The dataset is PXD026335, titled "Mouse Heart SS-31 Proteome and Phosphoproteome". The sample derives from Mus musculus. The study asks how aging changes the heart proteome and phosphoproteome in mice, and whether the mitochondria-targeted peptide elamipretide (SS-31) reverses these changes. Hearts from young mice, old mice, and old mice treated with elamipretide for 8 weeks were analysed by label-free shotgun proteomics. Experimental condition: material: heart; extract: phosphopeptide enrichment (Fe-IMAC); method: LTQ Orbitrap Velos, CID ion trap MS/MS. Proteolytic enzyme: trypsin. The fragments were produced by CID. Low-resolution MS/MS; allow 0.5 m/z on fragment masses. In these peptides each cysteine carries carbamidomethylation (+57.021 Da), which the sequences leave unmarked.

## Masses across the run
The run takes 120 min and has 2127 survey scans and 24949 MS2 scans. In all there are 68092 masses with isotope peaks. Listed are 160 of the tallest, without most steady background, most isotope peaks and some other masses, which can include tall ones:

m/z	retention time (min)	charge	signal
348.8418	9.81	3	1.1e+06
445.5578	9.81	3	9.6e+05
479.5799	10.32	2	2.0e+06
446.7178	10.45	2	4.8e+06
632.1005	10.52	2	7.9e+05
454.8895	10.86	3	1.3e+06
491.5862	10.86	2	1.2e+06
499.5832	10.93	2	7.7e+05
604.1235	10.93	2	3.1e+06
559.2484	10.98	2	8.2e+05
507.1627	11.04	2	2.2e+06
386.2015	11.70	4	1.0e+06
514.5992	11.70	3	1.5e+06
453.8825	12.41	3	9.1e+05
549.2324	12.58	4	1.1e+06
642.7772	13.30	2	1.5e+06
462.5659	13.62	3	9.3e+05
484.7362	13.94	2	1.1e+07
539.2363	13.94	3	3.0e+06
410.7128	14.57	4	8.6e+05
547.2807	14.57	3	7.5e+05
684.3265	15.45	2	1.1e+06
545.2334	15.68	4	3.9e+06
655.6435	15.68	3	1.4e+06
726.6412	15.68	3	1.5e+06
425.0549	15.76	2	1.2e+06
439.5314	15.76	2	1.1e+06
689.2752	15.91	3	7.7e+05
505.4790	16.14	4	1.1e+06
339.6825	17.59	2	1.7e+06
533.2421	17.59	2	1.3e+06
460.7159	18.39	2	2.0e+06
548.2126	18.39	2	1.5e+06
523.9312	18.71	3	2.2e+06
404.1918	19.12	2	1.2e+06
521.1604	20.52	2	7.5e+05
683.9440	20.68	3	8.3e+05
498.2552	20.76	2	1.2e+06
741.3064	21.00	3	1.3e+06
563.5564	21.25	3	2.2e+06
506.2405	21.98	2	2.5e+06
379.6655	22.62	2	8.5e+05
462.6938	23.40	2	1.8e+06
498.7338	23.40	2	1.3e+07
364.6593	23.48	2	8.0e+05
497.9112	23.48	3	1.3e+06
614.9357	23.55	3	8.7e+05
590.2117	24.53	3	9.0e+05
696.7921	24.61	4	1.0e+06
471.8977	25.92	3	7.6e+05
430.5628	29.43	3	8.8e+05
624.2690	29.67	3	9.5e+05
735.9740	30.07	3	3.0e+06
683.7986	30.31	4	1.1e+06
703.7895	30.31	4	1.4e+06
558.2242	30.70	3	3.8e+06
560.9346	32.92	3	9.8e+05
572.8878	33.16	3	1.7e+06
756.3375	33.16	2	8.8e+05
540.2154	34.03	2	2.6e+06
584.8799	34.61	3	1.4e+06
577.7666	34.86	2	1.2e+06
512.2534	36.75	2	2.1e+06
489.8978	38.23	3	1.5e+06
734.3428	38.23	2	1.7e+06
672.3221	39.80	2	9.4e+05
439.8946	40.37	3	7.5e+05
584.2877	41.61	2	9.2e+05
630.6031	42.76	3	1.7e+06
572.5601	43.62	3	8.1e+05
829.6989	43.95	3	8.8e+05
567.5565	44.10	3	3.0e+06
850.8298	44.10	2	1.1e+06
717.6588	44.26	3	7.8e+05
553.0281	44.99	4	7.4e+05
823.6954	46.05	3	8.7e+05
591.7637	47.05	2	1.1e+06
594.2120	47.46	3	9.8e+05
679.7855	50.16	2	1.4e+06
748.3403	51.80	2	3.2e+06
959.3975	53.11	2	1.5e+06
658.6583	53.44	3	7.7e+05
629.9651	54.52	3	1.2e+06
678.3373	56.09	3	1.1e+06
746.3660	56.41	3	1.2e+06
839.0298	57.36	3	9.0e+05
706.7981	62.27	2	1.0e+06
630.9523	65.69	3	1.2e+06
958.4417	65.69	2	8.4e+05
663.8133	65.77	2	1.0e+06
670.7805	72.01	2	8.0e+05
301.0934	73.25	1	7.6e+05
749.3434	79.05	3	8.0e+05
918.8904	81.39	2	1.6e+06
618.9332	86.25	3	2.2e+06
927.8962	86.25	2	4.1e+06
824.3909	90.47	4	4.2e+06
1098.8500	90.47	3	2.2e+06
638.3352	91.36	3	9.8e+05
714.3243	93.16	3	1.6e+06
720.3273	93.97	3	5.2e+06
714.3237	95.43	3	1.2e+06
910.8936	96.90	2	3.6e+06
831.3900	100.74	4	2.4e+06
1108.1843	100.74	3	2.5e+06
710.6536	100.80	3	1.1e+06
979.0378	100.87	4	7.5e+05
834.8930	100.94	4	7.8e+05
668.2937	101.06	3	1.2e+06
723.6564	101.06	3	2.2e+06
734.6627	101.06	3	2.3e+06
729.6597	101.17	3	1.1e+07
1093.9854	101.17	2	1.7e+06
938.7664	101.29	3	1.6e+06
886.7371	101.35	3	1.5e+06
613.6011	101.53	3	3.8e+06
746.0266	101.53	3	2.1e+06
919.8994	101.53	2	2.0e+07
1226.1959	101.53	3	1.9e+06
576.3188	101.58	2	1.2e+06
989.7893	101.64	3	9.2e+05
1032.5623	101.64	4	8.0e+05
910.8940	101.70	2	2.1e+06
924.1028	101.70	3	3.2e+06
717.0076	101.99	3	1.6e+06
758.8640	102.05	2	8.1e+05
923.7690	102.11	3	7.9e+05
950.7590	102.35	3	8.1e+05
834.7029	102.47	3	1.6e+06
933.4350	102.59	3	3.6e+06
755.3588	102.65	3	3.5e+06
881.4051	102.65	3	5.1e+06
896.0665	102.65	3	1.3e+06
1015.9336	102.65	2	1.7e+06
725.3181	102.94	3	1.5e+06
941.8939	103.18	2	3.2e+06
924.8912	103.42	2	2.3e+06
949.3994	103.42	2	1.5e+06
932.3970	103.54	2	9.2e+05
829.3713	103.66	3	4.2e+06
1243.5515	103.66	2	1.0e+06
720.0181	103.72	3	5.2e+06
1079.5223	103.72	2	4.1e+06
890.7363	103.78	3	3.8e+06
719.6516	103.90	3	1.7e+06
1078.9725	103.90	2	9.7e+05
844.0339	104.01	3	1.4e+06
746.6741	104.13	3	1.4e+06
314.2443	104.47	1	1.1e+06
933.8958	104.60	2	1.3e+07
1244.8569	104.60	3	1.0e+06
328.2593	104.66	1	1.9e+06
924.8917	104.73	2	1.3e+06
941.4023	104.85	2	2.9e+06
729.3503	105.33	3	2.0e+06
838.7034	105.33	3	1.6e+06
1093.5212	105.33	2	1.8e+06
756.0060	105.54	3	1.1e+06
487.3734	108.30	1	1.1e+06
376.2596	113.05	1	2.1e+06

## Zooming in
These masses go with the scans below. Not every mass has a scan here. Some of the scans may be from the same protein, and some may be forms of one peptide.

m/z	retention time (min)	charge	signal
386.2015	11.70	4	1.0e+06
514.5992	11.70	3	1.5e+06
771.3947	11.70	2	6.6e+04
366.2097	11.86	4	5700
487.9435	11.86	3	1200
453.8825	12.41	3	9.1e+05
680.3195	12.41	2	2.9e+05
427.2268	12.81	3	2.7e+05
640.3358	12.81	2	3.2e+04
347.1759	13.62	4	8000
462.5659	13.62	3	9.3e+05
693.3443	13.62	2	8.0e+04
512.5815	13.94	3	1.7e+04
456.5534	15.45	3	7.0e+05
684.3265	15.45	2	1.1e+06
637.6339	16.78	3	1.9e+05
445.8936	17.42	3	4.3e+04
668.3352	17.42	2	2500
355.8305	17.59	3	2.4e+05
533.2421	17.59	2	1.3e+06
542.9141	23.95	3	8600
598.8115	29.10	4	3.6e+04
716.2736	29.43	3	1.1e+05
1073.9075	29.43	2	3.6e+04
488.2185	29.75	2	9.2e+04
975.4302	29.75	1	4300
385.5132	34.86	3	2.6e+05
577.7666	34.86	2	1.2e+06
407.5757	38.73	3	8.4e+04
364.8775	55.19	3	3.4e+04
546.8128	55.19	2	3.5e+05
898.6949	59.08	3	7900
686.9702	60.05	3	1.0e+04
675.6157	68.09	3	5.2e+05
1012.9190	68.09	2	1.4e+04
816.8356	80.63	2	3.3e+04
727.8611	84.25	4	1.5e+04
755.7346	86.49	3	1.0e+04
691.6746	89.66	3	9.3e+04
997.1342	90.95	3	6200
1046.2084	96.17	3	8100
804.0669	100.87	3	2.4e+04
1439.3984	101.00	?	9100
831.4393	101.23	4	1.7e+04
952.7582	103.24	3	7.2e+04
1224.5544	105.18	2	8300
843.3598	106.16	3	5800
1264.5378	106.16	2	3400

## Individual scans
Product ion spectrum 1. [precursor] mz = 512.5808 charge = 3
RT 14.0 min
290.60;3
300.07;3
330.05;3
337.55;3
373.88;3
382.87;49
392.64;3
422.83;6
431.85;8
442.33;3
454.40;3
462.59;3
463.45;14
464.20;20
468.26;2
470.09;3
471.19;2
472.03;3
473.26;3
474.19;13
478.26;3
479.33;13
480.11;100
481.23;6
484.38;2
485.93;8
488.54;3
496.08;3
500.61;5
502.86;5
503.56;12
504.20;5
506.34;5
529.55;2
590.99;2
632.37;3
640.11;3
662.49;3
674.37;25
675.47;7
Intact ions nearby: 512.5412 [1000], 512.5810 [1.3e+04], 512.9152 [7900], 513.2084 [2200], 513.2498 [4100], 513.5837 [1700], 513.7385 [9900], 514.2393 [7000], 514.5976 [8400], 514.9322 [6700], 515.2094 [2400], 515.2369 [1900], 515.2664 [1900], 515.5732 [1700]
Peak identities: 480.11 [prec-H3PO4+++]; 382.87 [b7-H3PO4++ or b10+++]; 674.37 [y6]; 464.20 [y9-H3PO4++]; 479.33 [y12+++]; 431.85 [b7++]; 675.47 [y6 iso1]; 478.26 [y4]; 632.37 [b12-H3PO4++]
Possible identities:
1. TRPRS(+79.97)PSPVSSER [tentative]
2. TRPRSPS(+79.97)PVSSER [tentative]
3. T(+79.97)RPRSPSPVSSER [doubtful]
From: Titin (Ttn, A2ASS6)

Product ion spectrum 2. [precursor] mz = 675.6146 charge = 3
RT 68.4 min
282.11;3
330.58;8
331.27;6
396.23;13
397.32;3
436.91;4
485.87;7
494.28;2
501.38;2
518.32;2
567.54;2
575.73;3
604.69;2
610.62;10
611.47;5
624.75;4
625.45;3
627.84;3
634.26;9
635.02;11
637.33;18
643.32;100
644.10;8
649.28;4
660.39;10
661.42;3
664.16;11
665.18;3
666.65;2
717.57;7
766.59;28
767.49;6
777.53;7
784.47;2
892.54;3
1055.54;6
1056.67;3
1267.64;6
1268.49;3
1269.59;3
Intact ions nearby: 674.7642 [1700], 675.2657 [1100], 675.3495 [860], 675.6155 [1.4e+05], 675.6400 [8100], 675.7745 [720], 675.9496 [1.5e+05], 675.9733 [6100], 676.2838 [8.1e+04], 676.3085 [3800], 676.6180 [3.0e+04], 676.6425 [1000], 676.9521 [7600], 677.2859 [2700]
Peak identities: 643.32 [prec-H3PO4+++]; 766.59 [y11++]; 396.23 [b3-H3PO4]; 664.16 [y4]; 660.39 [b5-H3PO4]; 634.26 [y9++]; 330.58 [b5-H3PO4++]; 485.87 [b7++]; 777.53 [y5]; 717.57 [y11-H3PO4++]; 1267.64 [y9]; 1055.54 [y7]; 436.91 [b7-H3PO4++]; 624.75 [b9++]; 1056.67 [y7 iso1]; 1268.49 [y9 iso1]; 397.32 [b3-H3PO4 iso1]; 665.18 [y4 iso1]; 892.54 [y6]; 661.42 [b5-H3PO4 iso1]; 575.73 [b9-H3PO4++]; 501.38 [y3]; 567.54 [b8++]; 518.32 [b8-H3PO4++]; 494.28 [b3]
Possible identities:
1. RRT(+79.97)PS(+79.97)PDYDLYYYR [confident]
From: Titin (Ttn, A2ASS6)

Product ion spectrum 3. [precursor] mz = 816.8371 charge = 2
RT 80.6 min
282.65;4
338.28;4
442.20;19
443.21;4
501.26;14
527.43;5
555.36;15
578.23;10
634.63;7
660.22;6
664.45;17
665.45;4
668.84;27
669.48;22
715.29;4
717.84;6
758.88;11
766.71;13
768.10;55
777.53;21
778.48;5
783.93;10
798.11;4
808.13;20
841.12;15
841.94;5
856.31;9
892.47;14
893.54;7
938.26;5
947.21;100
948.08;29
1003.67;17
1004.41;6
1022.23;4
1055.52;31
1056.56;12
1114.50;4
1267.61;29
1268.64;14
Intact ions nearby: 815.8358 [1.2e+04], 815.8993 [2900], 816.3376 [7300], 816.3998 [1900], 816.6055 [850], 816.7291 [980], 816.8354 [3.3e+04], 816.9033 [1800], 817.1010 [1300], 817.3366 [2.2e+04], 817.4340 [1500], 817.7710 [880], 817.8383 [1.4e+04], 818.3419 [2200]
Compared with scan 2, the neutral mass is about 392.16 Da lighter. Recurring here: that scan's y3, y4, y5, y6, y7 and y9.
Peak identities: 768.10 [prec-H3PO4++]; 1055.52 [y7]; 1267.61 [y9]; 668.84 [y10-H3PO4++]; 777.53 [y5]; 808.13 [prec-H2O++]; 664.45 [y4]; 1268.64 [y9 iso1]; 892.47 [y6]; 501.26 [y3]; 1056.56 [y7 iso1]; 578.23 [b5]; 856.31 [b7]; 893.54 [y6 iso1]; 778.48 [y5 iso1]; 1114.50 [b9-H2O]; 665.45 [y4 iso1]; 338.28 [y2]
Possible identities:
1. TPS(+79.97)PDYDLYYYR [confident]
From: Titin (Ttn, A2ASS6)

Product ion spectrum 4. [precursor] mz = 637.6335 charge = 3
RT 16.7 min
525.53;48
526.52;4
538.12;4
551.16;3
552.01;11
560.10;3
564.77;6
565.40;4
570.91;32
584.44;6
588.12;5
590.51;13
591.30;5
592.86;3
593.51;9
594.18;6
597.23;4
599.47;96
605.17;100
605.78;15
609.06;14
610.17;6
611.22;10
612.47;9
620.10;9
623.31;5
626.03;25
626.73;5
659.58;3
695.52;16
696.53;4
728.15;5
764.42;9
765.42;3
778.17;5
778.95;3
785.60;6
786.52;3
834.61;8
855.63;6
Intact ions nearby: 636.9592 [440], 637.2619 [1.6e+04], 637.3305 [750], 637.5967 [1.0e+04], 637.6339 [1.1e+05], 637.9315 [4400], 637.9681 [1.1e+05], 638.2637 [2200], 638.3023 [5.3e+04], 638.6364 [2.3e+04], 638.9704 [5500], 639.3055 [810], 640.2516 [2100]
Peak identities: 605.17 [prec-H3PO4+++]; 525.53 [y9++]; 570.91 [y15+++]; 695.52 [y6]; 552.01 [y14+++]; 764.42 [b8-H3PO4]; 696.53 [y6 iso1]; 765.42 [b8-H3PO4 iso1]
Possible identities:
1. SNGPTHTS(+79.97)PTRPTPQPR [leaning]
From: Palmdelphin (Palmd, Q9JHU2), if the peptide is right

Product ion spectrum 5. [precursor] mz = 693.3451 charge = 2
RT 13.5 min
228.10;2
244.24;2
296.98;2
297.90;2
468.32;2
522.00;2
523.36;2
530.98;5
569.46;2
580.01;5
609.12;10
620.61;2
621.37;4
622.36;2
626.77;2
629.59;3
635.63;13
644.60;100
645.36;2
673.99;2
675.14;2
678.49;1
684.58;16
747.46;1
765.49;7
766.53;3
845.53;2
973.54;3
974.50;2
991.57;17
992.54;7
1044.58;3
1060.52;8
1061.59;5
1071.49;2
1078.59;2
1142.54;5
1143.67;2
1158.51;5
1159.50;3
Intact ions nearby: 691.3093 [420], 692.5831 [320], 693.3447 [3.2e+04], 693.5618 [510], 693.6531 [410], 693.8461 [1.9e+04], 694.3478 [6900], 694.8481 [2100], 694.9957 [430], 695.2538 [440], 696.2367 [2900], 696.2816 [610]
Peak identities: 644.60 [prec-H3PO4++]; 991.57 [y9]; 684.58 [prec-H2O++]; 1060.52 [y10-H3PO4]; 765.49 [y7]; 992.54 [y9 iso1]; 1061.59 [y10-H3PO4 iso1]; 530.98 [y10-H3PO4++]; 1158.51 [y10]; 580.01 [y10++]; 1142.54 [b10]; 621.37 [b5]; 973.54 [y9-H2O]; 766.53 [y7 iso1]; 1159.50 [y10 iso1]; 1044.58 [b10-H3PO4]; 1143.67 [b10 iso1]; 569.46 [y5]; 523.36 [b5-H3PO4]; 244.24 [y2]; 468.32 [y4]; 622.36 [b5 iso1]; 747.46 [y7-H2O]
Possible identities:
1. VKS(+79.97)PEPVTSHPK [confident]
From: Titin (Ttn, A2ASS6)

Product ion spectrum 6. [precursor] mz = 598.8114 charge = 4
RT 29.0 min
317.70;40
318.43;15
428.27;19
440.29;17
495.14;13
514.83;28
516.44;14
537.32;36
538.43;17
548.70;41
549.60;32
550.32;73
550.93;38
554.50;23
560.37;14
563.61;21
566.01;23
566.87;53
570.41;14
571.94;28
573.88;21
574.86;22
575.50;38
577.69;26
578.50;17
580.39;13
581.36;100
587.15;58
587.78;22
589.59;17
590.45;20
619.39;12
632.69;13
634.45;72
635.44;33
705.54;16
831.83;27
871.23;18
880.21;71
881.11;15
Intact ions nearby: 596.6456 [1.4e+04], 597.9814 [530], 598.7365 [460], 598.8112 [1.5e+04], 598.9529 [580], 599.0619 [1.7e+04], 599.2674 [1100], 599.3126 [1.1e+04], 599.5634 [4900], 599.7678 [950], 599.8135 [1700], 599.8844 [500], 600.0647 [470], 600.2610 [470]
Peak identities: 634.45 [y6]; 880.21 [b15++]; 587.15 [b15+++ or b16-H3PO4+++]; 550.93 [y11-H3PO4++]; 537.32 [y5]; 635.44 [y6 iso1]; 554.50 [b5]; 563.61 [b14+++]; 871.23 [y16-H3PO4++ or b15-H2O++]; 440.29 [y4 or b4]; 705.54 [y7]; 516.44 [y10++]; 632.69 [b11-H3PO4++]; 495.14 [y13+++]
Possible identities:
1. SVRPNLQDKRS(+79.97)PTQAPPPPAR [leaning]
2. S(+79.97)VRPNLQDKRSPTQAPPPPAR [doubtful]
From: Sorbin and SH3 domain containing 2 (Sorbs2, D3Z0N2)

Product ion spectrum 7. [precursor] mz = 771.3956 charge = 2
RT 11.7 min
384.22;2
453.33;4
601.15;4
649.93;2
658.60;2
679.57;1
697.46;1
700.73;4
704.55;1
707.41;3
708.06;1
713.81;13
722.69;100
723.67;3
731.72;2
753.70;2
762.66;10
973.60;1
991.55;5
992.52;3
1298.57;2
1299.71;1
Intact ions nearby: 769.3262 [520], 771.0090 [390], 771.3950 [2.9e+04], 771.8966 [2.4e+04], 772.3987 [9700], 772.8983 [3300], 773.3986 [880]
Peak identities: 722.69 [prec-H3PO4++]; 762.66 [prec-H2O++]; 991.55 [y9]; 601.15 [b11-H3PO4++]; 453.33 [b4-H3PO4]; 992.52 [y9 iso1]; 1298.57 [b11]; 384.22 [b3]; 679.57 [b6-H3PO4]; 1299.71 [b11 iso1]
Possible identities:
1. RVKS(+79.97)PEPVTSHPK [fairly confident]
From: Titin (Ttn, A2ASS6)

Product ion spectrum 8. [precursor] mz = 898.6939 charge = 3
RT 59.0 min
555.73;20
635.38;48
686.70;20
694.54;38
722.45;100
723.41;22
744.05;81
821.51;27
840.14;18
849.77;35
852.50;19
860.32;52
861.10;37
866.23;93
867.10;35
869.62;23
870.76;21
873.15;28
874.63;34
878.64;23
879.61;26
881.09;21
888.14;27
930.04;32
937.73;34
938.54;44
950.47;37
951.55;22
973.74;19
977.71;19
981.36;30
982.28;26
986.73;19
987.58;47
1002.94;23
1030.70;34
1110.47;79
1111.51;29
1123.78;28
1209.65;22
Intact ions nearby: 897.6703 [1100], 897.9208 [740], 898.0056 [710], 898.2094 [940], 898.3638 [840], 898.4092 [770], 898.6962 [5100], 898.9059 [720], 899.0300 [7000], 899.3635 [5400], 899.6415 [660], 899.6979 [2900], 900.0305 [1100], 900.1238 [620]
Peak identities: 722.45 [y8]; 866.23 [prec-H3PO4+++]; 1110.47 [y11]; 860.32 [y16++]; 635.38 [y7]; 694.54 [b12-H3PO4++]; 950.47 [y10]; 1030.70 [b17++]; 937.73 [b15++]; 981.36 [b17-H3PO4++]; 1111.51 [y11 iso1]; 873.15 [b14++]; 1123.78 [b19++]; 821.51 [y9]; 1209.65 [y12]; 951.55 [y10 iso1]; 723.41 [y8 iso1]; 555.73 [y11++]; 686.70 [y13++]; 986.73 [b16++]
Possible identities:
1. IHNLS(+79.97)ESDCGEYVCEVSGEGGTSK [tentative]
2. IHNLSES(+79.97)DCGEYVCEVSGEGGTSK [doubtful]
From: Titin (Ttn, A2ASS6)

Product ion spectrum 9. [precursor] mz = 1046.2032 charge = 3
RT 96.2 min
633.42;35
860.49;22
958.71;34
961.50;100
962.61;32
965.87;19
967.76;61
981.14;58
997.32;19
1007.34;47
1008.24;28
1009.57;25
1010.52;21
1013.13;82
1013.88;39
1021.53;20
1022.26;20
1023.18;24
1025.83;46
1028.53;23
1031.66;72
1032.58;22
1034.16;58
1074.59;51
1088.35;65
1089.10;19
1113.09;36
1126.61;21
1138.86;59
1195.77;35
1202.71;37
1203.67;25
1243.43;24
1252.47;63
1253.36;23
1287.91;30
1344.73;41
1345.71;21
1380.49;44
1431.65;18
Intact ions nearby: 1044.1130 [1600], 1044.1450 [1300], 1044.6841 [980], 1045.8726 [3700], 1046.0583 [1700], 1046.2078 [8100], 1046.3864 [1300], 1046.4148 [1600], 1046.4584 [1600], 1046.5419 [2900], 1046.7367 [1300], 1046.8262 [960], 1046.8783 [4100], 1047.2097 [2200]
Peak identities: 961.50 [y9]; 1252.47 [b23++]; 967.76 [b18++]; 1074.59 [y10]; 1344.73 [b12]; 1113.09 [y21++]; 633.42 [y6]; 962.61 [y9 iso1]; 1203.67 [y11]; 1023.18 [b19-H2O++]; 860.49 [y8]; 1345.71 [b12 iso1]; 1126.61 [b10]; 1431.65 [b13 or b27++]
Possible identities:
1. LDKFAAEHTIFASNTSSLQ(+0.98)ITNIANATTR [tentative]
2. LDKFAAEHTIFASN(+0.98)TSSLQITNIANATTR [doubtful]
From: Hydroxyacyl-coenzyme A dehydrogenase, mitochondrial (Hadh, Q61425), if the peptide is right

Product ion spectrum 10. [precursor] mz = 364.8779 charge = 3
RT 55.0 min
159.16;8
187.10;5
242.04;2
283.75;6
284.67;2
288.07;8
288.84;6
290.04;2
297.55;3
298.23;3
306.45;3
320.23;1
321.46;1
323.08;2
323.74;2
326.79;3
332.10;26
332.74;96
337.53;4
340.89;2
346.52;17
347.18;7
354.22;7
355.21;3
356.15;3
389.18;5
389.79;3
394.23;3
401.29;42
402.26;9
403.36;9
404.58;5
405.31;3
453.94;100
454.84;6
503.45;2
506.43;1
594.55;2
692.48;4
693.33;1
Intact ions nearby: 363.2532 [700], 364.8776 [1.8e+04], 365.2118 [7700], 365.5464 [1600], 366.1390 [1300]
Peak identities: 453.94 [y7++]; 401.29 [y3]; 332.10 [prec-H3PO4+++]; 346.52 [b6++]; 402.26 [y3 iso1]; 288.07 [y2]; 159.16 [a2]; 354.22 [b7-H3PO4++]; 187.10 [b2]; 692.48 [b6]; 306.45 [y5++]; 389.79 [y6++]; 340.89 [y6-H3PO4++]; 503.45 [y8++]; 693.33 [b6 iso1]
Possible identities:
1. SVKS(+79.97)PLLIR [confident]
From: Titin (Ttn, A2ASS6)

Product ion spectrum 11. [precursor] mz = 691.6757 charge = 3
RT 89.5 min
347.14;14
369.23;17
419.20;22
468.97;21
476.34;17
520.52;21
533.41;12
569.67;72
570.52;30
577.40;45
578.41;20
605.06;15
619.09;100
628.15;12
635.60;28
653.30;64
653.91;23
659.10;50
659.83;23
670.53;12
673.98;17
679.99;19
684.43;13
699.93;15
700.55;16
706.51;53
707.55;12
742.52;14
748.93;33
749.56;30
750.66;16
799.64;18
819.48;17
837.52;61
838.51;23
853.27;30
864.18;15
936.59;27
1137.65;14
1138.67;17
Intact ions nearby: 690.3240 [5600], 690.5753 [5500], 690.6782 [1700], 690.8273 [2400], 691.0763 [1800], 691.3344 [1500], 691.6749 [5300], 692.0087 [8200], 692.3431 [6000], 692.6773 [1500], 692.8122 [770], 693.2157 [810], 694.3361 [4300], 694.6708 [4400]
Peak identities: 619.09 [b10++]; 569.67 [b9++]; 837.52 [y7]; 706.51 [y6]; 659.10 [prec-H3PO4+++]; 577.40 [y5]; 748.93 [b12++]; 853.27 [y14++]; 635.60 [b11-H3PO4++]; 936.59 [y8]; 838.51 [y7 iso1]; 468.97 [y8++]; 520.52 [b9-H3PO4++]; 578.41 [y5 iso1]; 799.64 [b13++]; 369.23 [b3]; 819.48 [y7-H2O]; 476.34 [y4]; 864.18 [b14++]; 699.93 [b12-H3PO4++]; 742.52 [b6]; 1137.65 [b9]; 684.43 [b11++]; 707.55 [y6 iso1]; 533.41 [y9++]
Possible identities:
1. LVRPLYS(+79.97)VEVMETETAR [confident]
From: Titin (Ttn, A2ASS6)

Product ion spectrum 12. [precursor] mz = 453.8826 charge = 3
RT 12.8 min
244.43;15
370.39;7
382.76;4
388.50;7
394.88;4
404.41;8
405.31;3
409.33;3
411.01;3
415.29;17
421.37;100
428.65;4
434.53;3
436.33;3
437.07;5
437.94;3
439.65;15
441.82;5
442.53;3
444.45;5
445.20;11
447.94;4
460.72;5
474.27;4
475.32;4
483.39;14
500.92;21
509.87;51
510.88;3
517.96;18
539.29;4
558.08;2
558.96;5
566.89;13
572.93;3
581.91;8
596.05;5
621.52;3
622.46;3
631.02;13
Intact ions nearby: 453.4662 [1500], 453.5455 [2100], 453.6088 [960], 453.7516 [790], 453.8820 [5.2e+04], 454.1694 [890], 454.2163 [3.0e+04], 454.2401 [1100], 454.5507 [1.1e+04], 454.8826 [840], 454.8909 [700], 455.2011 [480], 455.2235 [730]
Peak identities: 421.37 [prec-H3PO4+++]; 509.87 [b9-H3PO4++]; 517.96 [y9-H3PO4++]; 244.43 [y2]; 483.39 [y8++]; 566.89 [y9++]; 631.02 [y10++]; 539.29 [y4]
Possible identities:
1. VKS(+79.97)PETVKS(+79.97)PK [confident]
From: Titin (Ttn, A2ASS6)

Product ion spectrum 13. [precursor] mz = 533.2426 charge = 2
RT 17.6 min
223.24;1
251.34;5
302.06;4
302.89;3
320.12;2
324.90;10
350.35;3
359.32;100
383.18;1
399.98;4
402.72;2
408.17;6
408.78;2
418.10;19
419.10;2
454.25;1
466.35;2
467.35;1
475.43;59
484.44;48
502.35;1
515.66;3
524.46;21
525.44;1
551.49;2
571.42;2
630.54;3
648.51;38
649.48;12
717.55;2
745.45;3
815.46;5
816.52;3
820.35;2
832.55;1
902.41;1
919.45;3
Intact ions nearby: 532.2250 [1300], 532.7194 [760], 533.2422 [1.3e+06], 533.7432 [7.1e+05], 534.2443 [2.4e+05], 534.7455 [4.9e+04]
Peak identities: 359.32 [y7-H3PO4++]; 484.44 [prec-H3PO4++]; 648.51 [y6]; 524.46 [prec-H2O++]; 418.10 [b3]; 649.48 [y6 iso1]; 324.90 [y6++]; 815.46 [y7]; 251.34 [b2]; 816.52 [y7 iso1]; 630.54 [y6-H2O]; 919.45 [b8]; 551.49 [y5]; 402.72 [y8-H3PO4++]; 419.10 [b3 iso1]; 717.55 [y7-H3PO4]; 320.12 [b3-H3PO4]
Possible identities:
1. YSS(+79.97)PPAHVK [confident]
From: Titin (Ttn, A2ASS6)

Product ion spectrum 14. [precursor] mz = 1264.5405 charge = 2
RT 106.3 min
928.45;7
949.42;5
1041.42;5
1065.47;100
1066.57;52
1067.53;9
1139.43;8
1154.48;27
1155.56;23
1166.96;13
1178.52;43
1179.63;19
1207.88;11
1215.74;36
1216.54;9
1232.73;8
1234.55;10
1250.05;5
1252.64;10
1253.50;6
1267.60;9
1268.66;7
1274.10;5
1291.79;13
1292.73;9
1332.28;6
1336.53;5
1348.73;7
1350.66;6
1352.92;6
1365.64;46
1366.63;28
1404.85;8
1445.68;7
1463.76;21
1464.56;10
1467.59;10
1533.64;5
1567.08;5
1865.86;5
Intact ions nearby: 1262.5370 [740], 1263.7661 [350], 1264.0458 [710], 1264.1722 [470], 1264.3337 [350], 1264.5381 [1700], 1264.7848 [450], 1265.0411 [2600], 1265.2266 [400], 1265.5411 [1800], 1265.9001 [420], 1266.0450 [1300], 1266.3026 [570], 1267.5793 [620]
Peak identities: 1065.47 [y9]; 1066.57 [y9 iso1]; 1365.64 [b12-H3PO4]; 1178.52 [y10]; 1215.74 [prec-H3PO4++]; 1366.63 [b12-H3PO4 iso1]; 1463.76 [b12]; 1179.63 [y10 iso1]; 1291.79 [y11]; 1252.64 [b11-H3PO4]; 1292.73 [y11 iso1]; 1404.85 [y12]; 1139.43 [b10-H3PO4]; 1445.68 [b12-H2O]; 1253.50 [b11-H3PO4 iso1]; 1350.66 [b11]
Possible identities:
1. S(+79.97)LGDMS(+79.97)DEELLLPIDDYLAMK [fairly confident]
From: Titin (Ttn, A2ASS6)

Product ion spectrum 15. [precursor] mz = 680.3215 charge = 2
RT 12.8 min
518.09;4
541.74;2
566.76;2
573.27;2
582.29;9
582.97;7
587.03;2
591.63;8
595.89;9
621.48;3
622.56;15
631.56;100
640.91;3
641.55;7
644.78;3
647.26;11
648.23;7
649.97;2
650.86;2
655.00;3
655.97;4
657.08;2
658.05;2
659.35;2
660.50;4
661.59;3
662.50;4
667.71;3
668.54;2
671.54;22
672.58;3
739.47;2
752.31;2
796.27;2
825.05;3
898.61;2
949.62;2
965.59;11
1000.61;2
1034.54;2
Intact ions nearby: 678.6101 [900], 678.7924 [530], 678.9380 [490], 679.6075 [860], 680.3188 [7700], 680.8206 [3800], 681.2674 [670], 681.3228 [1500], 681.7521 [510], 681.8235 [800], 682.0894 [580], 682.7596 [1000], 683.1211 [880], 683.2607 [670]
Peak identities: 631.56 [prec-H3PO4++]; 671.54 [prec-H2O++]; 965.59 [y8]; 582.29 [y10-H3PO4++]; 641.55 [y6-H3PO4]; 1034.54 [y9-H3PO4]; 949.62 [b8]; 739.47 [y6]
Possible identities:
1. VKS(+79.97)PETVKS(+79.97)PK [fairly confident]
From: Titin (Ttn, A2ASS6)

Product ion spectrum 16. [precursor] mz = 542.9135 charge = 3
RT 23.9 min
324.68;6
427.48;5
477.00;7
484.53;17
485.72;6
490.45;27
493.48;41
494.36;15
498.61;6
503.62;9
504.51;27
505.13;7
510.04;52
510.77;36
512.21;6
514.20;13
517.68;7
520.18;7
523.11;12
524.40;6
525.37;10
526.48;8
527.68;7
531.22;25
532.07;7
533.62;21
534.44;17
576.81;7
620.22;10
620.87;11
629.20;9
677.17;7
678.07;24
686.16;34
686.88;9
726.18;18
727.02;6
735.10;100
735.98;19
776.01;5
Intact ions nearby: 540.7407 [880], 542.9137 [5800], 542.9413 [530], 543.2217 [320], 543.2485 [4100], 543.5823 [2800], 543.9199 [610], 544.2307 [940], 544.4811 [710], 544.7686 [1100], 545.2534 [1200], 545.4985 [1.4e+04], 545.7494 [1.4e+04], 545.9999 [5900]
Peak identities: 735.10 [y12++]; 510.04 [prec-H3PO4+++]; 686.16 [y12-H3PO4++]; 490.45 [b9++ or y12+++]; 678.07 [y11++ or b13-H3PO4++]; 514.20 [y13+++]; 620.22 [y10++]; 576.81 [y9++]; 324.68 [y5++]
Possible identities:
1. SANDSTVHS(+79.97)PFTKR [fairly confident]
From: Ubiquitin-associated protein 2-like (Ubap2l, Q80X50)

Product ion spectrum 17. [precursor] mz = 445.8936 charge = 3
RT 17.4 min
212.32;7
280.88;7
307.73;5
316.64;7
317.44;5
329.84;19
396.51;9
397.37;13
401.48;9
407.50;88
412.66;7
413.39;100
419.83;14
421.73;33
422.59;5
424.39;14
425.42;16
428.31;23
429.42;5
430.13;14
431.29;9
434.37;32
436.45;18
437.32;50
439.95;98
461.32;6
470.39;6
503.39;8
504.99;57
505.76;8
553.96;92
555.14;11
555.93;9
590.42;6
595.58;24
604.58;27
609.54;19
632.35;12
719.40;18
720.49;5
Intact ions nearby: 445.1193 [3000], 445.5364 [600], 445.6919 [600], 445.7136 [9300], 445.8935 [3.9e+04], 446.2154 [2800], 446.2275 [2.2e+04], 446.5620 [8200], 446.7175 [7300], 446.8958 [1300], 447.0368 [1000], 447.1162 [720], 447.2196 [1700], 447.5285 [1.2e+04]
Peak identities: 413.39 [prec-H3PO4+++]; 439.95 [prec-H2O+++]; 553.96 [y9++]; 504.99 [y9-H3PO4++ or y8++]; 421.73 [y7++]; 604.58 [y10++]; 595.58 [b10++ or y10-H2O++]; 397.37 [b10+++ or y10-H2O+++]; 632.35 [y5]; 503.39 [y4]; 316.64 [y5++]; 307.73 [y5-H2O++]
Possible identities:
1. KTPS(+79.97)PIEAERK [fairly confident]
2. KT(+79.97)PSPIEAERK [doubtful]
From: Titin (Ttn, A2ASS6)

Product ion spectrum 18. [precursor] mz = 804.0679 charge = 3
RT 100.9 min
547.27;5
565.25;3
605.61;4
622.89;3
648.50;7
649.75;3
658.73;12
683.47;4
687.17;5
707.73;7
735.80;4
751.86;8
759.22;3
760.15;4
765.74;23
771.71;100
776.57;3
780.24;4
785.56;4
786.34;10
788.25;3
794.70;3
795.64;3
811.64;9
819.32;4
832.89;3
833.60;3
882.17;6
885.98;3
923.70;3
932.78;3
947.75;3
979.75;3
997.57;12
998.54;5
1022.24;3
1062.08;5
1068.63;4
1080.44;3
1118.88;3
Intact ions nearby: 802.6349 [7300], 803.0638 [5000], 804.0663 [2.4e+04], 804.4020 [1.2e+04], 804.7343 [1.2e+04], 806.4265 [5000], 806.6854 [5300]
Peak identities: 771.71 [prec-H3PO4+++]; 658.73 [b12-H3PO4++]; 997.57 [y8]; 811.64 [y6]; 751.86 [b14-H3PO4++]; 648.50 [y5]; 882.17 [b15++]; 998.54 [y8 iso1]; 1062.08 [b18++]; 687.17 [b13-H3PO4++]; 683.47 [y12-H3PO4++]; 1068.63 [y9]; 932.78 [b16++]; 622.89 [b11-H3PO4++]; 947.75 [b8]; 1118.88 [b19++]
Possible identities:
1. KLHIIDVQLS(+79.97)DAGEYTCVLR [confident]
From: Titin (Ttn, A2ASS6)

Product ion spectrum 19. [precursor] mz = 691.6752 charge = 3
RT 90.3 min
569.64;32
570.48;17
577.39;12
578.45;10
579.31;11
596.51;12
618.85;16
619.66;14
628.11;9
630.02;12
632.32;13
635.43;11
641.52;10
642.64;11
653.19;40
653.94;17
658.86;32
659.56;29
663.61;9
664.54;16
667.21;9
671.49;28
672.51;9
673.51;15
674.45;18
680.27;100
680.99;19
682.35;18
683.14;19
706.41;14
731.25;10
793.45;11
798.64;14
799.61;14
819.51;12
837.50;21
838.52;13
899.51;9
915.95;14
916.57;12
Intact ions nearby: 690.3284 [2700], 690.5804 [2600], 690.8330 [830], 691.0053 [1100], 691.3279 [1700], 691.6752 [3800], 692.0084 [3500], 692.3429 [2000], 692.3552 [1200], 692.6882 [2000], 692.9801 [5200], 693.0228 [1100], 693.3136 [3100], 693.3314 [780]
Same precursor as scan 11. The peaks in common include scan 11's b10++, b13++, y5, y6 and y7.
Peak identities: 658.86 [prec-H3PO4+++]; 569.64 [b9++ or b10-H3PO4++]; 837.50 [y7]; 618.85 [b10++]; 799.61 [b13++]; 706.41 [y6]; 838.52 [y7 iso1]; 577.39 [y5]; 579.31 [b5]
Possible identities:
1. LVRPLYS(+79.97)VEVMETETAR [leaning]
2. LVRPLY(+79.97)SVEVMETETAR [doubtful]
From: Titin (Ttn, A2ASS6)

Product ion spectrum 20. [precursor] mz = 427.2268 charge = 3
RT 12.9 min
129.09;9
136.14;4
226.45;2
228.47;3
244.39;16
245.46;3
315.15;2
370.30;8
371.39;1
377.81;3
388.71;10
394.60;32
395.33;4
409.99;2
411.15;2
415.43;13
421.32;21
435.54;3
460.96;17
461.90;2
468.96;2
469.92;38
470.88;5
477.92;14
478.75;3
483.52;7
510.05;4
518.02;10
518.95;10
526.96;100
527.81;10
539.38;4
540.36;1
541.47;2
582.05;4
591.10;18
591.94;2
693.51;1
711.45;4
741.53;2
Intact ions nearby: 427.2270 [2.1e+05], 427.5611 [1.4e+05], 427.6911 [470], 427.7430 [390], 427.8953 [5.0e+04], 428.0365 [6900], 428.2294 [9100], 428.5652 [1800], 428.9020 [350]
Compared with scan 12, the neutral mass is about 79.97 Da lighter. Shared peaks include that scan's y2, y4 and y8++. Moved by the same mass, divided by the ion's charge: that scan's y9++ to 526.96, y10++ to 591.10.
Peak identities: 526.96 [y9++]; 469.92 [b9-H3PO4++]; 591.10 [y10++]; 244.39 [y2]; 477.92 [y9-H3PO4++]; 518.02 [y9-H2O++]; 370.30 [y6++]; 483.52 [y8++]; 510.05 [b9-H2O++]; 582.05 [y10-H2O++]; 539.38 [y4]; 395.33 [b4-NH3]; 228.47 [b2]; 741.53 [b7]; 541.47 [b5]
Possible identities:
1. VKSPETVKS(+79.97)PK [confident]
From: Titin (Ttn, A2ASS6)

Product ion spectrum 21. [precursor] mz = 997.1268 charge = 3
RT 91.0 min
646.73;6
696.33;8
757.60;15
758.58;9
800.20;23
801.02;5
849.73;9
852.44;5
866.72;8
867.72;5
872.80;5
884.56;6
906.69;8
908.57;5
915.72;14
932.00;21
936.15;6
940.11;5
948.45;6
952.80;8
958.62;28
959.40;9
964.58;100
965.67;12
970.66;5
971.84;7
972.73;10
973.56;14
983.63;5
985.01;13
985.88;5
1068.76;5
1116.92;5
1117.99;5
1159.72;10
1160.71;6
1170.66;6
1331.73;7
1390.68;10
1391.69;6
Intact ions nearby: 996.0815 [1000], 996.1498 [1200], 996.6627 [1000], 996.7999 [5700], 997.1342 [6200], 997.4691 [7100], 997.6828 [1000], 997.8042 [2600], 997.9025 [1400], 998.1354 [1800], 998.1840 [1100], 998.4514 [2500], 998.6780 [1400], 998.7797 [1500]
Peak identities: 964.58 [prec-H3PO4+++]; 800.20 [y16++]; 757.60 [y7]; 915.72 [b17++]; 1390.68 [b12]; 1159.72 [y11]; 758.58 [y7 iso1]; 849.73 [y17++]; 866.72 [b17-H3PO4++]; 1331.73 [y13]; 1391.69 [b12 iso1]; 948.45 [b8-H2O]; 1160.71 [y11 iso1]; 983.63 [y9-H2O]
Possible identities:
1. LGS(+79.97)PARHS(+79.97)PLDVPVAGDGTEDPSLTALR as its M+1 isotope [leaning]
From: Palmdelphin (Palmd, Q9JHU2), if the peptide is right

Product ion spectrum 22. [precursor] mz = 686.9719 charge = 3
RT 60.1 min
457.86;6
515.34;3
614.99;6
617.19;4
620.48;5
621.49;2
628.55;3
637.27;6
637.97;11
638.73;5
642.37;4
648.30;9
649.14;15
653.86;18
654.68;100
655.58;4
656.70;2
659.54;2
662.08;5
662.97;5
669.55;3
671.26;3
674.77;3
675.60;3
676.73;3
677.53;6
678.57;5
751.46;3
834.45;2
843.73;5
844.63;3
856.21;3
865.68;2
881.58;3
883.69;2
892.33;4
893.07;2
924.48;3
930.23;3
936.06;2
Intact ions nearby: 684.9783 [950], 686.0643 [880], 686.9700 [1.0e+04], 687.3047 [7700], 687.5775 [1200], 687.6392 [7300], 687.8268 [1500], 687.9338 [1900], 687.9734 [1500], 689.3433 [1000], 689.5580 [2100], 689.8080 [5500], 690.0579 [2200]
Peak identities: 654.68 [prec-H3PO4+++]; 751.46 [y6]
Possible identities:
1. LSEYKS(+79.97)ELDYMSKEEK [leaning]
2. LS(+79.97)EYKSELDYMSKEEK [doubtful]
From: Titin (Ttn, A2ASS6)

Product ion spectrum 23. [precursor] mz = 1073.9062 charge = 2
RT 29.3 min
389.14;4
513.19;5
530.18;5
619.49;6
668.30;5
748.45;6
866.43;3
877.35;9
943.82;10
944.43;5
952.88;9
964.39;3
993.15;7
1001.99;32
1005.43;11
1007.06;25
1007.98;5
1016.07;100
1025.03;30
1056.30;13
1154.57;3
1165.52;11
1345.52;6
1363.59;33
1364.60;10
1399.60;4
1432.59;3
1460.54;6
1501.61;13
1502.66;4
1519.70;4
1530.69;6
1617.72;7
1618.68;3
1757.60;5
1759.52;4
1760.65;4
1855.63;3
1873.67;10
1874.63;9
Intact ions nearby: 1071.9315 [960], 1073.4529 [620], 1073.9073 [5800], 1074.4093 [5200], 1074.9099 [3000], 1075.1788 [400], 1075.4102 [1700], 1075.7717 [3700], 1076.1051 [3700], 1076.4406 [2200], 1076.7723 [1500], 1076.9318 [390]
Peak identities: 1363.59 [y11]; 1001.99 [y16++]; 1025.03 [prec-H3PO4++]; 1005.43 [y8]; 1165.52 [y9]; 1364.60 [y11 iso1]; 1873.67 [b16]; 952.88 [y16-H3PO4++]; 877.35 [y7]; 993.15 [y16-H2O++]; 1617.72 [y13]; 619.49 [y5]; 1530.69 [y12]; 748.45 [y6]; 1345.52 [y11-H2O]; 944.43 [y15-H2O++]; 530.18 [b5]; 513.19 [b5-NH3]; 1519.70 [y13-H3PO4]; 1399.60 [b12]; 1759.52 [y14-H2O]; 389.14 [y3]; 1432.59 [y12-H3PO4]; 1855.63 [b16-H2O]; 1618.68 [y13 iso1]; 964.39 [b9-H2O]
Possible identities:
1. SGPQCSS(+79.97)PTCQEETEDVR [fairly confident]
From: Palmdelphin (Palmd, Q9JHU2)

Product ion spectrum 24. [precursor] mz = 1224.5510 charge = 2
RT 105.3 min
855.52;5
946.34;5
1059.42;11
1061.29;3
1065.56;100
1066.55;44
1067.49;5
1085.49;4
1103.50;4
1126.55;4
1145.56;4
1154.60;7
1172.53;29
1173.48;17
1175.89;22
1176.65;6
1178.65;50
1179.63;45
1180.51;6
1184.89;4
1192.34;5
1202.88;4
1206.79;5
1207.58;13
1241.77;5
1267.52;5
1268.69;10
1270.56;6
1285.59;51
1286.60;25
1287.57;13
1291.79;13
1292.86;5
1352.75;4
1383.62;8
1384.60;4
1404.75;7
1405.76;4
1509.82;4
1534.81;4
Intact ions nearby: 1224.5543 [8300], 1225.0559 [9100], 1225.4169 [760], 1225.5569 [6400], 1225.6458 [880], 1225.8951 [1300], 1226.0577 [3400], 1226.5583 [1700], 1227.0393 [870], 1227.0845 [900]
Compared with scan 14, this peptide measures about 79.98 Da lighter. The peaks in common include scan 14's y9, y10, y11 and y12. Shifted by that mass: that scan's b11 to 1270.56, b12 to 1383.62.
Peak identities: 1065.56 [y9]; 1285.59 [b12-H3PO4]; 1178.65 [y10]; 1179.63 [y10 iso1]; 1066.55 [y9 iso1]; 1172.53 [b11-H3PO4]; 1286.60 [b12-H3PO4 iso1]; 1175.89 [prec-H3PO4++]; 1173.48 [b11-H3PO4 iso1]; 1291.79 [y11]; 1059.42 [b10-H3PO4]; 1383.62 [b12]; 1404.75 [y12]; 1270.56 [b11]; 855.52 [y7]; 946.34 [b9-H3PO4]; 1292.86 [y11 iso1]; 1405.76 [y12 iso1]; 1384.60 [b12 iso1]
Possible identities:
1. S(+79.97)LGDMSDEELLLPIDDYLAMK [leaning]
2. SLGDMS(+79.97)DEELLLPIDDYLAMK [doubtful]
From: Titin (Ttn, A2ASS6)

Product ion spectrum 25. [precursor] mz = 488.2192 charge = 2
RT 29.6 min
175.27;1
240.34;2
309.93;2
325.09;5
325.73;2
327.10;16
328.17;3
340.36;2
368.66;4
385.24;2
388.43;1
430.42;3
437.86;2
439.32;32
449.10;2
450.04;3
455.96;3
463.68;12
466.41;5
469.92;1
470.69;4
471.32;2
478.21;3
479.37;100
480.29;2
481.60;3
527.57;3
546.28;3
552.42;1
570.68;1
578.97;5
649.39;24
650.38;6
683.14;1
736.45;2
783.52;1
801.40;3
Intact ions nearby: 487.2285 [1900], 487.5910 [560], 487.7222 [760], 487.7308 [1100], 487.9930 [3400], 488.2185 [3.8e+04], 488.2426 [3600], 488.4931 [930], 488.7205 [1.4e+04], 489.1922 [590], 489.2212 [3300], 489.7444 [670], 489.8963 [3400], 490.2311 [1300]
Peak identities: 479.37 [prec-H2O++]; 439.32 [prec-H3PO4++]; 649.39 [y5]; 327.10 [b3]; 650.38 [y5 iso1]; 801.40 [b7]; 240.34 [b2]; 175.27 [y1]
Possible identities:
1. (-17.03)-QQSPS(+79.97)PIR [confident]
From: Titin (Ttn, A2ASS6)

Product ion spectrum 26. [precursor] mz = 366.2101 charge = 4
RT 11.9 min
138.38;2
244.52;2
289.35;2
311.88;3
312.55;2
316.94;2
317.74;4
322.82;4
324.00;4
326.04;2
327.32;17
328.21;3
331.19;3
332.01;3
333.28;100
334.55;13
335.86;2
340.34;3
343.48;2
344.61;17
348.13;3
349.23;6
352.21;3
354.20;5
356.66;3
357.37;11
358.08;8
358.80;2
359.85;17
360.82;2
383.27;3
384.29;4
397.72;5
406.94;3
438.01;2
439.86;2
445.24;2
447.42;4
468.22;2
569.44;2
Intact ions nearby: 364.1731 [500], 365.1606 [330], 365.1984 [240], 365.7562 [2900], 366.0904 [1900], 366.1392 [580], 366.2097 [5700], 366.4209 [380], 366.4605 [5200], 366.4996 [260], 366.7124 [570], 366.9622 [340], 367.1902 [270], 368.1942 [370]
Peak identities: 334.55 [y6++]; 349.23 [b6++]; 397.72 [b7++]; 447.42 [b8++]; 384.29 [b3]; 383.27 [y7++]
Possible identities:
1. RVKSPEPVTSHPK [confident]
From: Titin (Ttn, A2ASS6)

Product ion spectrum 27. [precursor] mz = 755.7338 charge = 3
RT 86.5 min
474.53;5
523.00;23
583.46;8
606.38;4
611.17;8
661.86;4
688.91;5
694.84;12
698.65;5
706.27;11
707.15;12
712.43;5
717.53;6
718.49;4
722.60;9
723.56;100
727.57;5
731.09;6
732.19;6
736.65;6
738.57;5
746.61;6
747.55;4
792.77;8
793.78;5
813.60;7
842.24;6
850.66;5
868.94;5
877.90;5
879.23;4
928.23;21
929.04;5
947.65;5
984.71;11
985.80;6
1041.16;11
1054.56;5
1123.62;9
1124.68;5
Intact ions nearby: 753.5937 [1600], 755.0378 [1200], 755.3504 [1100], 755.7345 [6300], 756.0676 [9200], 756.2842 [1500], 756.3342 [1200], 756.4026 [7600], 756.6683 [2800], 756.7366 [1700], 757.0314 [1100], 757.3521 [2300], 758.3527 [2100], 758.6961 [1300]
Peak identities: 723.56 [prec-H3PO4+++]; 523.00 [y10++]; 928.23 [y16++]; 694.84 [y18+++]; 984.71 [y17++]; 1041.16 [y18++]; 1123.62 [b10-H3PO4]; 583.46 [y5]; 813.60 [y14++]; 1124.68 [b10-H3PO4 iso1]; 1054.56 [b9]; 850.66 [y8]; 947.65 [y9]; 606.38 [y11++]
Possible identities:
1. IAIITQREES(+79.97)PPPAVPEIPK [confident]
From: Titin (Ttn, A2ASS6)

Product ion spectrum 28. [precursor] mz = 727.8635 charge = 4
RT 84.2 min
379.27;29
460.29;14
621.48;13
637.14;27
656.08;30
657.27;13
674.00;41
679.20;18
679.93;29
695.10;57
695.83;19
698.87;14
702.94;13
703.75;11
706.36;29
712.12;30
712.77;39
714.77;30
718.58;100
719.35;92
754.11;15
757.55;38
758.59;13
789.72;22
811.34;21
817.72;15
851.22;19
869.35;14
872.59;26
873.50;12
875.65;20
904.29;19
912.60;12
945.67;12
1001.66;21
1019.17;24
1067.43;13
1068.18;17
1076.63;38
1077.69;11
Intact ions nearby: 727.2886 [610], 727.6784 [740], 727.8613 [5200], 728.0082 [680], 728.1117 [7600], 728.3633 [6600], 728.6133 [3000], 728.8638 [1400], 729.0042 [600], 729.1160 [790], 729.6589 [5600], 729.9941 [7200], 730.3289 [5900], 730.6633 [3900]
Peak identities: 757.55 [y7]; 1076.63 [b21++]; 379.27 [y7++]; 679.93 [b20+++]; 872.59 [y8]; 1019.17 [b20++]; 789.72 [b15++]; 1001.66 [y9]; 875.65 [b17++]; 904.29 [b18++]; 754.11 [b14++]; 869.35 [b8-NH3]; 460.29 [y4]; 758.59 [y7 iso1]; 945.67 [b19-H2O++]; 873.50 [y8 iso1]
Possible identities:
1. LGSPARHS(+79.97)PLDVPVAGDGTEDPSLTALR [tentative]
2. LGS(+79.97)PARHSPLDVPVAGDGTEDPSLTALR [doubtful]
From: Palmdelphin (Palmd, Q9JHU2)

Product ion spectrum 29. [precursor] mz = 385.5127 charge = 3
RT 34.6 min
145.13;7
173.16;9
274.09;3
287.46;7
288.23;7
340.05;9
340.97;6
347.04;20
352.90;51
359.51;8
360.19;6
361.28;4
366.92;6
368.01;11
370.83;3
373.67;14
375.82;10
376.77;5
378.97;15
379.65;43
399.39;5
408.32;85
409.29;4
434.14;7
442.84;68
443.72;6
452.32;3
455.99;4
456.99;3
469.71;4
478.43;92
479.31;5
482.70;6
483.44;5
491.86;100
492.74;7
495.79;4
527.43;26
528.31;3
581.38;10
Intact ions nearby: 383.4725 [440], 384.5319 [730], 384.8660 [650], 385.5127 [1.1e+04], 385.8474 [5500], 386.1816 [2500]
Peak identities: 491.86 [y8++]; 478.43 [y9-H3PO4++]; 408.32 [y7++]; 442.84 [y8-H3PO4++]; 352.90 [prec-H3PO4+++]; 379.65 [prec-H2O+++]; 527.43 [y9++]; 581.38 [y5]; 340.05 [b3]; 173.16 [b2]; 434.14 [y4]; 145.13 [a2]; 455.99 [b9-H3PO4++]
Possible identities:
1. TAS(+79.97)PHFTVSK [confident]
From: Titin (Ttn, A2ASS6)

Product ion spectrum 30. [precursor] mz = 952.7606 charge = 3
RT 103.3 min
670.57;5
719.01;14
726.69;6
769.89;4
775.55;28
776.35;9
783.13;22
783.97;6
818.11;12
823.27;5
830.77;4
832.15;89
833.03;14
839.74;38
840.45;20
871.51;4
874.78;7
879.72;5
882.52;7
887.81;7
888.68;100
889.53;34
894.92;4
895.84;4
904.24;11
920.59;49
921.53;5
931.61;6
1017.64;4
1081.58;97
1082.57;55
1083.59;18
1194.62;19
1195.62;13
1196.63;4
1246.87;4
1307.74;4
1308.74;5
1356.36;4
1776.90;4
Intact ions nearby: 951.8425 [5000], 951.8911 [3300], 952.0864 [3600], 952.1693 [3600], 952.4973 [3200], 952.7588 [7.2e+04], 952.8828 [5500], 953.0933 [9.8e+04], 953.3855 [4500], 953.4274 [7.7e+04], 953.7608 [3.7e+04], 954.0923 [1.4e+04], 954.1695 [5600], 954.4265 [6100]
Peak identities: 888.68 [b14++]; 1081.58 [y9]; 832.15 [b13++]; 1082.57 [y9 iso1]; 920.59 [prec-H3PO4+++]; 839.74 [y14++ or b14-H3PO4++]; 775.55 [y13++ or b12++]; 783.13 [b13-H3PO4++]; 1194.62 [y10]; 719.01 [b11++]; 1195.62 [y10 iso1]; 904.24 [b22+++]; 887.81 [b15-H3PO4++]; 726.69 [b12-H3PO4++]; 1246.87 [b20++]; 1307.74 [y11]; 1776.90 [y15-NH3]
Possible identities:
1. RRS(+79.97)LGDMS(+79.97)DEELLLPIDDYLAM(+15.99)K [confident]
From: Titin (Ttn, A2ASS6)

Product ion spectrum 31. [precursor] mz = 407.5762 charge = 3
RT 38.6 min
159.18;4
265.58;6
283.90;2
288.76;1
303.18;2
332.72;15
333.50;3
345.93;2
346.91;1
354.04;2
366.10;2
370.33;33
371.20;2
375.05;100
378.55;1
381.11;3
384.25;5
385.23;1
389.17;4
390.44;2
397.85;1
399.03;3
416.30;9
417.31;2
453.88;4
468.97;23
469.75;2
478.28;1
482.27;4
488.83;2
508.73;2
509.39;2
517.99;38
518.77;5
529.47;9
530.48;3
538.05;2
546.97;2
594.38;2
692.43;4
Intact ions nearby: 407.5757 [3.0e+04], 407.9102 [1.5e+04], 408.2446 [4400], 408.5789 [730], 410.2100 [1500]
Compared with scan 10, the neutral mass is about 128.09 Da heavier. The peaks in common include scan 10's b6. Shifted by that mass, divided by the ion's charge: that scan's y2 to 416.30 (y3 here), y3 to 529.47 (y4 here), y5++ to 370.33 (y6++ here), y6++ to 453.88 (y7++ here), y7++ to 517.99 (y8++ here).
Peak identities: 375.05 [prec-H3PO4+++]; 517.99 [y8++]; 370.33 [y6++]; 468.97 [y8-H3PO4++]; 529.47 [y4]; 416.30 [y3]; 384.25 [b4-H3PO4]; 482.27 [b4]; 692.43 [b6]; 453.88 [y7++]; 159.18 [a2]; 530.48 [y4 iso1]; 488.83 [b9-H3PO4++]; 538.05 [b9++]; 594.38 [b6-H3PO4]; 417.31 [y3 iso1]; 385.23 [b4-H3PO4 iso1]
Possible identities:
1. SVKS(+79.97)PLLIRK [confident]
From: Titin (Ttn, A2ASS6)

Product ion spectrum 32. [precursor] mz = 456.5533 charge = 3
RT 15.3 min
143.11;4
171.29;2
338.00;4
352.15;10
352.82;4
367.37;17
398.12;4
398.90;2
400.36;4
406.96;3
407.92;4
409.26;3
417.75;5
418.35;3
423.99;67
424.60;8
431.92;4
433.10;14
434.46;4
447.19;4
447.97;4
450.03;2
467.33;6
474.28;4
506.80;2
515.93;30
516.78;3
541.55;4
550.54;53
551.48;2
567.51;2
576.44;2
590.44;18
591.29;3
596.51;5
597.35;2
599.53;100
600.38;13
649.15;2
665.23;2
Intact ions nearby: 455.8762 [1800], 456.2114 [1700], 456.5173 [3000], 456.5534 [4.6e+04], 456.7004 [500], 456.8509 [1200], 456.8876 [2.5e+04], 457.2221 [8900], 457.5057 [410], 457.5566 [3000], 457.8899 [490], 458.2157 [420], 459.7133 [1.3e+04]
Peak identities: 599.53 [y10++]; 423.99 [prec-H3PO4+++]; 550.54 [y10-H3PO4++]; 515.93 [y9++]; 590.44 [y10-H2O++]; 367.37 [y10-H3PO4+++]; 433.10 [y11+++]; 352.15 [y6++]; 467.33 [y8++]; 474.28 [y4]; 338.00 [b3]; 143.11 [a2]; 447.19 [b9-H3PO4++]; 171.29 [b2]; 665.23 [b6]
Possible identities:
1. AVS(+79.97)PTETKPTEK [confident]
From: Titin (Ttn, A2ASS6)

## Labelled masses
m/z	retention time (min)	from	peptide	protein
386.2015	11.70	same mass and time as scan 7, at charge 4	RVKS(+79.97)PEPVTSHPK	Ttn
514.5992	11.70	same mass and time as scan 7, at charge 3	RVKS(+79.97)PEPVTSHPK	Ttn
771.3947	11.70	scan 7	RVKS(+79.97)PEPVTSHPK	Ttn
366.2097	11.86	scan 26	RVKSPEPVTSHPK	Ttn
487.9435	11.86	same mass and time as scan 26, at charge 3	RVKSPEPVTSHPK	Ttn
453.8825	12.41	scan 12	VKS(+79.97)PETVKS(+79.97)PK	Ttn
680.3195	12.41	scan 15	VKS(+79.97)PETVKS(+79.97)PK	Ttn
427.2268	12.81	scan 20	VKSPETVKS(+79.97)PK	Ttn
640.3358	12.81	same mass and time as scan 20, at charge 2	VKSPETVKS(+79.97)PK	Ttn
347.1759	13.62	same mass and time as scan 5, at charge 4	VKS(+79.97)PEPVTSHPK	Ttn
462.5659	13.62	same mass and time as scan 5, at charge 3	VKS(+79.97)PEPVTSHPK	Ttn
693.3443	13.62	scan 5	VKS(+79.97)PEPVTSHPK	Ttn
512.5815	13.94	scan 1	TRPRS(+79.97)PSPVSSER (site uncertain)	Ttn
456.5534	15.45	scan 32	AVS(+79.97)PTETKPTEK	Ttn
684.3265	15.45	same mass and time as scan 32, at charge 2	AVS(+79.97)PTETKPTEK	Ttn
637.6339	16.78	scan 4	SNGPTHTS(+79.97)PTRPTPQPR (uncertain)	Palmd, if the peptide is right
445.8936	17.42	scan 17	KTPS(+79.97)PIEAERK (site uncertain)	Ttn
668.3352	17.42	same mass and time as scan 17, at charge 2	KTPS(+79.97)PIEAERK (site uncertain)	Ttn
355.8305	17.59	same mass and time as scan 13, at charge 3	YSS(+79.97)PPAHVK	Ttn
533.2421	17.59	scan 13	YSS(+79.97)PPAHVK	Ttn
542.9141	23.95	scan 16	SANDSTVHS(+79.97)PFTKR	Ubap2l
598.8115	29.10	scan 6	SVRPNLQDKRS(+79.97)PTQAPPPPAR (site uncertain)	Sorbs2
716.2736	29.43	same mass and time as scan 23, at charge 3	SGPQCSS(+79.97)PTCQEETEDVR	Palmd
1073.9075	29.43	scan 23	SGPQCSS(+79.97)PTCQEETEDVR	Palmd
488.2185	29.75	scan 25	(-17.03)-QQSPS(+79.97)PIR	Ttn
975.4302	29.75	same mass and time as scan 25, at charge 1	(-17.03)-QQSPS(+79.97)PIR	Ttn
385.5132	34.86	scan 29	TAS(+79.97)PHFTVSK	Ttn
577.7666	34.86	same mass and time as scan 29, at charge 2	TAS(+79.97)PHFTVSK	Ttn
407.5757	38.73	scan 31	SVKS(+79.97)PLLIRK	Ttn
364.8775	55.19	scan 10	SVKS(+79.97)PLLIR	Ttn
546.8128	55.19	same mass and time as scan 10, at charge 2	SVKS(+79.97)PLLIR	Ttn
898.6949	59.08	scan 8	IHNLS(+79.97)ESDCGEYVCEVSGEGGTSK (site uncertain)	Ttn
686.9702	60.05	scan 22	LSEYKS(+79.97)ELDYMSKEEK (site uncertain)	Ttn
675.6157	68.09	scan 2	RRT(+79.97)PS(+79.97)PDYDLYYYR	Ttn
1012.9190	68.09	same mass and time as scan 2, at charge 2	RRT(+79.97)PS(+79.97)PDYDLYYYR	Ttn
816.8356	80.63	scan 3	TPS(+79.97)PDYDLYYYR	Ttn
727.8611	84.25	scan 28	LGSPARHS(+79.97)PLDVPVAGDGTEDPSLTALR (site uncertain)	Palmd
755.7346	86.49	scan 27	IAIITQREES(+79.97)PPPAVPEIPK	Ttn
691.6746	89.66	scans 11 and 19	LVRPLYS(+79.97)VEVMETETAR	Ttn
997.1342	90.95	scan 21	LGS(+79.97)PARHS(+79.97)PLDVPVAGDGTEDPSLTALR as its M+1 isotope (uncertain)	Palmd, if the peptide is right
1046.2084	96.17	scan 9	LDKFAAEHTIFASNTSSLQ(+0.98)ITNIANATTR (only a guess)	Hadh, if the peptide is right
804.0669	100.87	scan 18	KLHIIDVQLS(+79.97)DAGEYTCVLR	Ttn
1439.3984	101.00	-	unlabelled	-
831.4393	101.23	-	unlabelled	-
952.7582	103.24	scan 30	RRS(+79.97)LGDMS(+79.97)DEELLLPIDDYLAM(+15.99)K	Ttn
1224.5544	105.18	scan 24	S(+79.97)LGDMSDEELLLPIDDYLAMK (site uncertain)	Ttn
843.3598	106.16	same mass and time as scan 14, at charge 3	S(+79.97)LGDMS(+79.97)DEELLLPIDDYLAMK	Ttn
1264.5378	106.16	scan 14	S(+79.97)LGDMS(+79.97)DEELLLPIDDYLAMK	Ttn

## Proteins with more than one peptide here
- Scans 1, 2, 3, 5, 7, 8, 10, 11, 12, 13, 14, 15, 17, 18, 19, 20, 22, 24, 25, 26, 27, 29, 30, 31 and 32: 20 peptides of Titin (Ttn, A2ASS6). These scans cover residues 279-286, 319-328, 812-821, 10272-10291, 12868-12878, 12963-12982, 13898-13914, 33857-33870, 33873-33895, 33931-33939, 34004-34019, 34103-34115, 34462-34497 and 34567-34590 of its 35213 residues.
- Scans 23 and 28: 2 peptides of Palmdelphin (Palmd, Q9JHU2). These scans cover residues 379-396 and 513-540 of its 551 residues. Scans 4 and 21 may belong here too.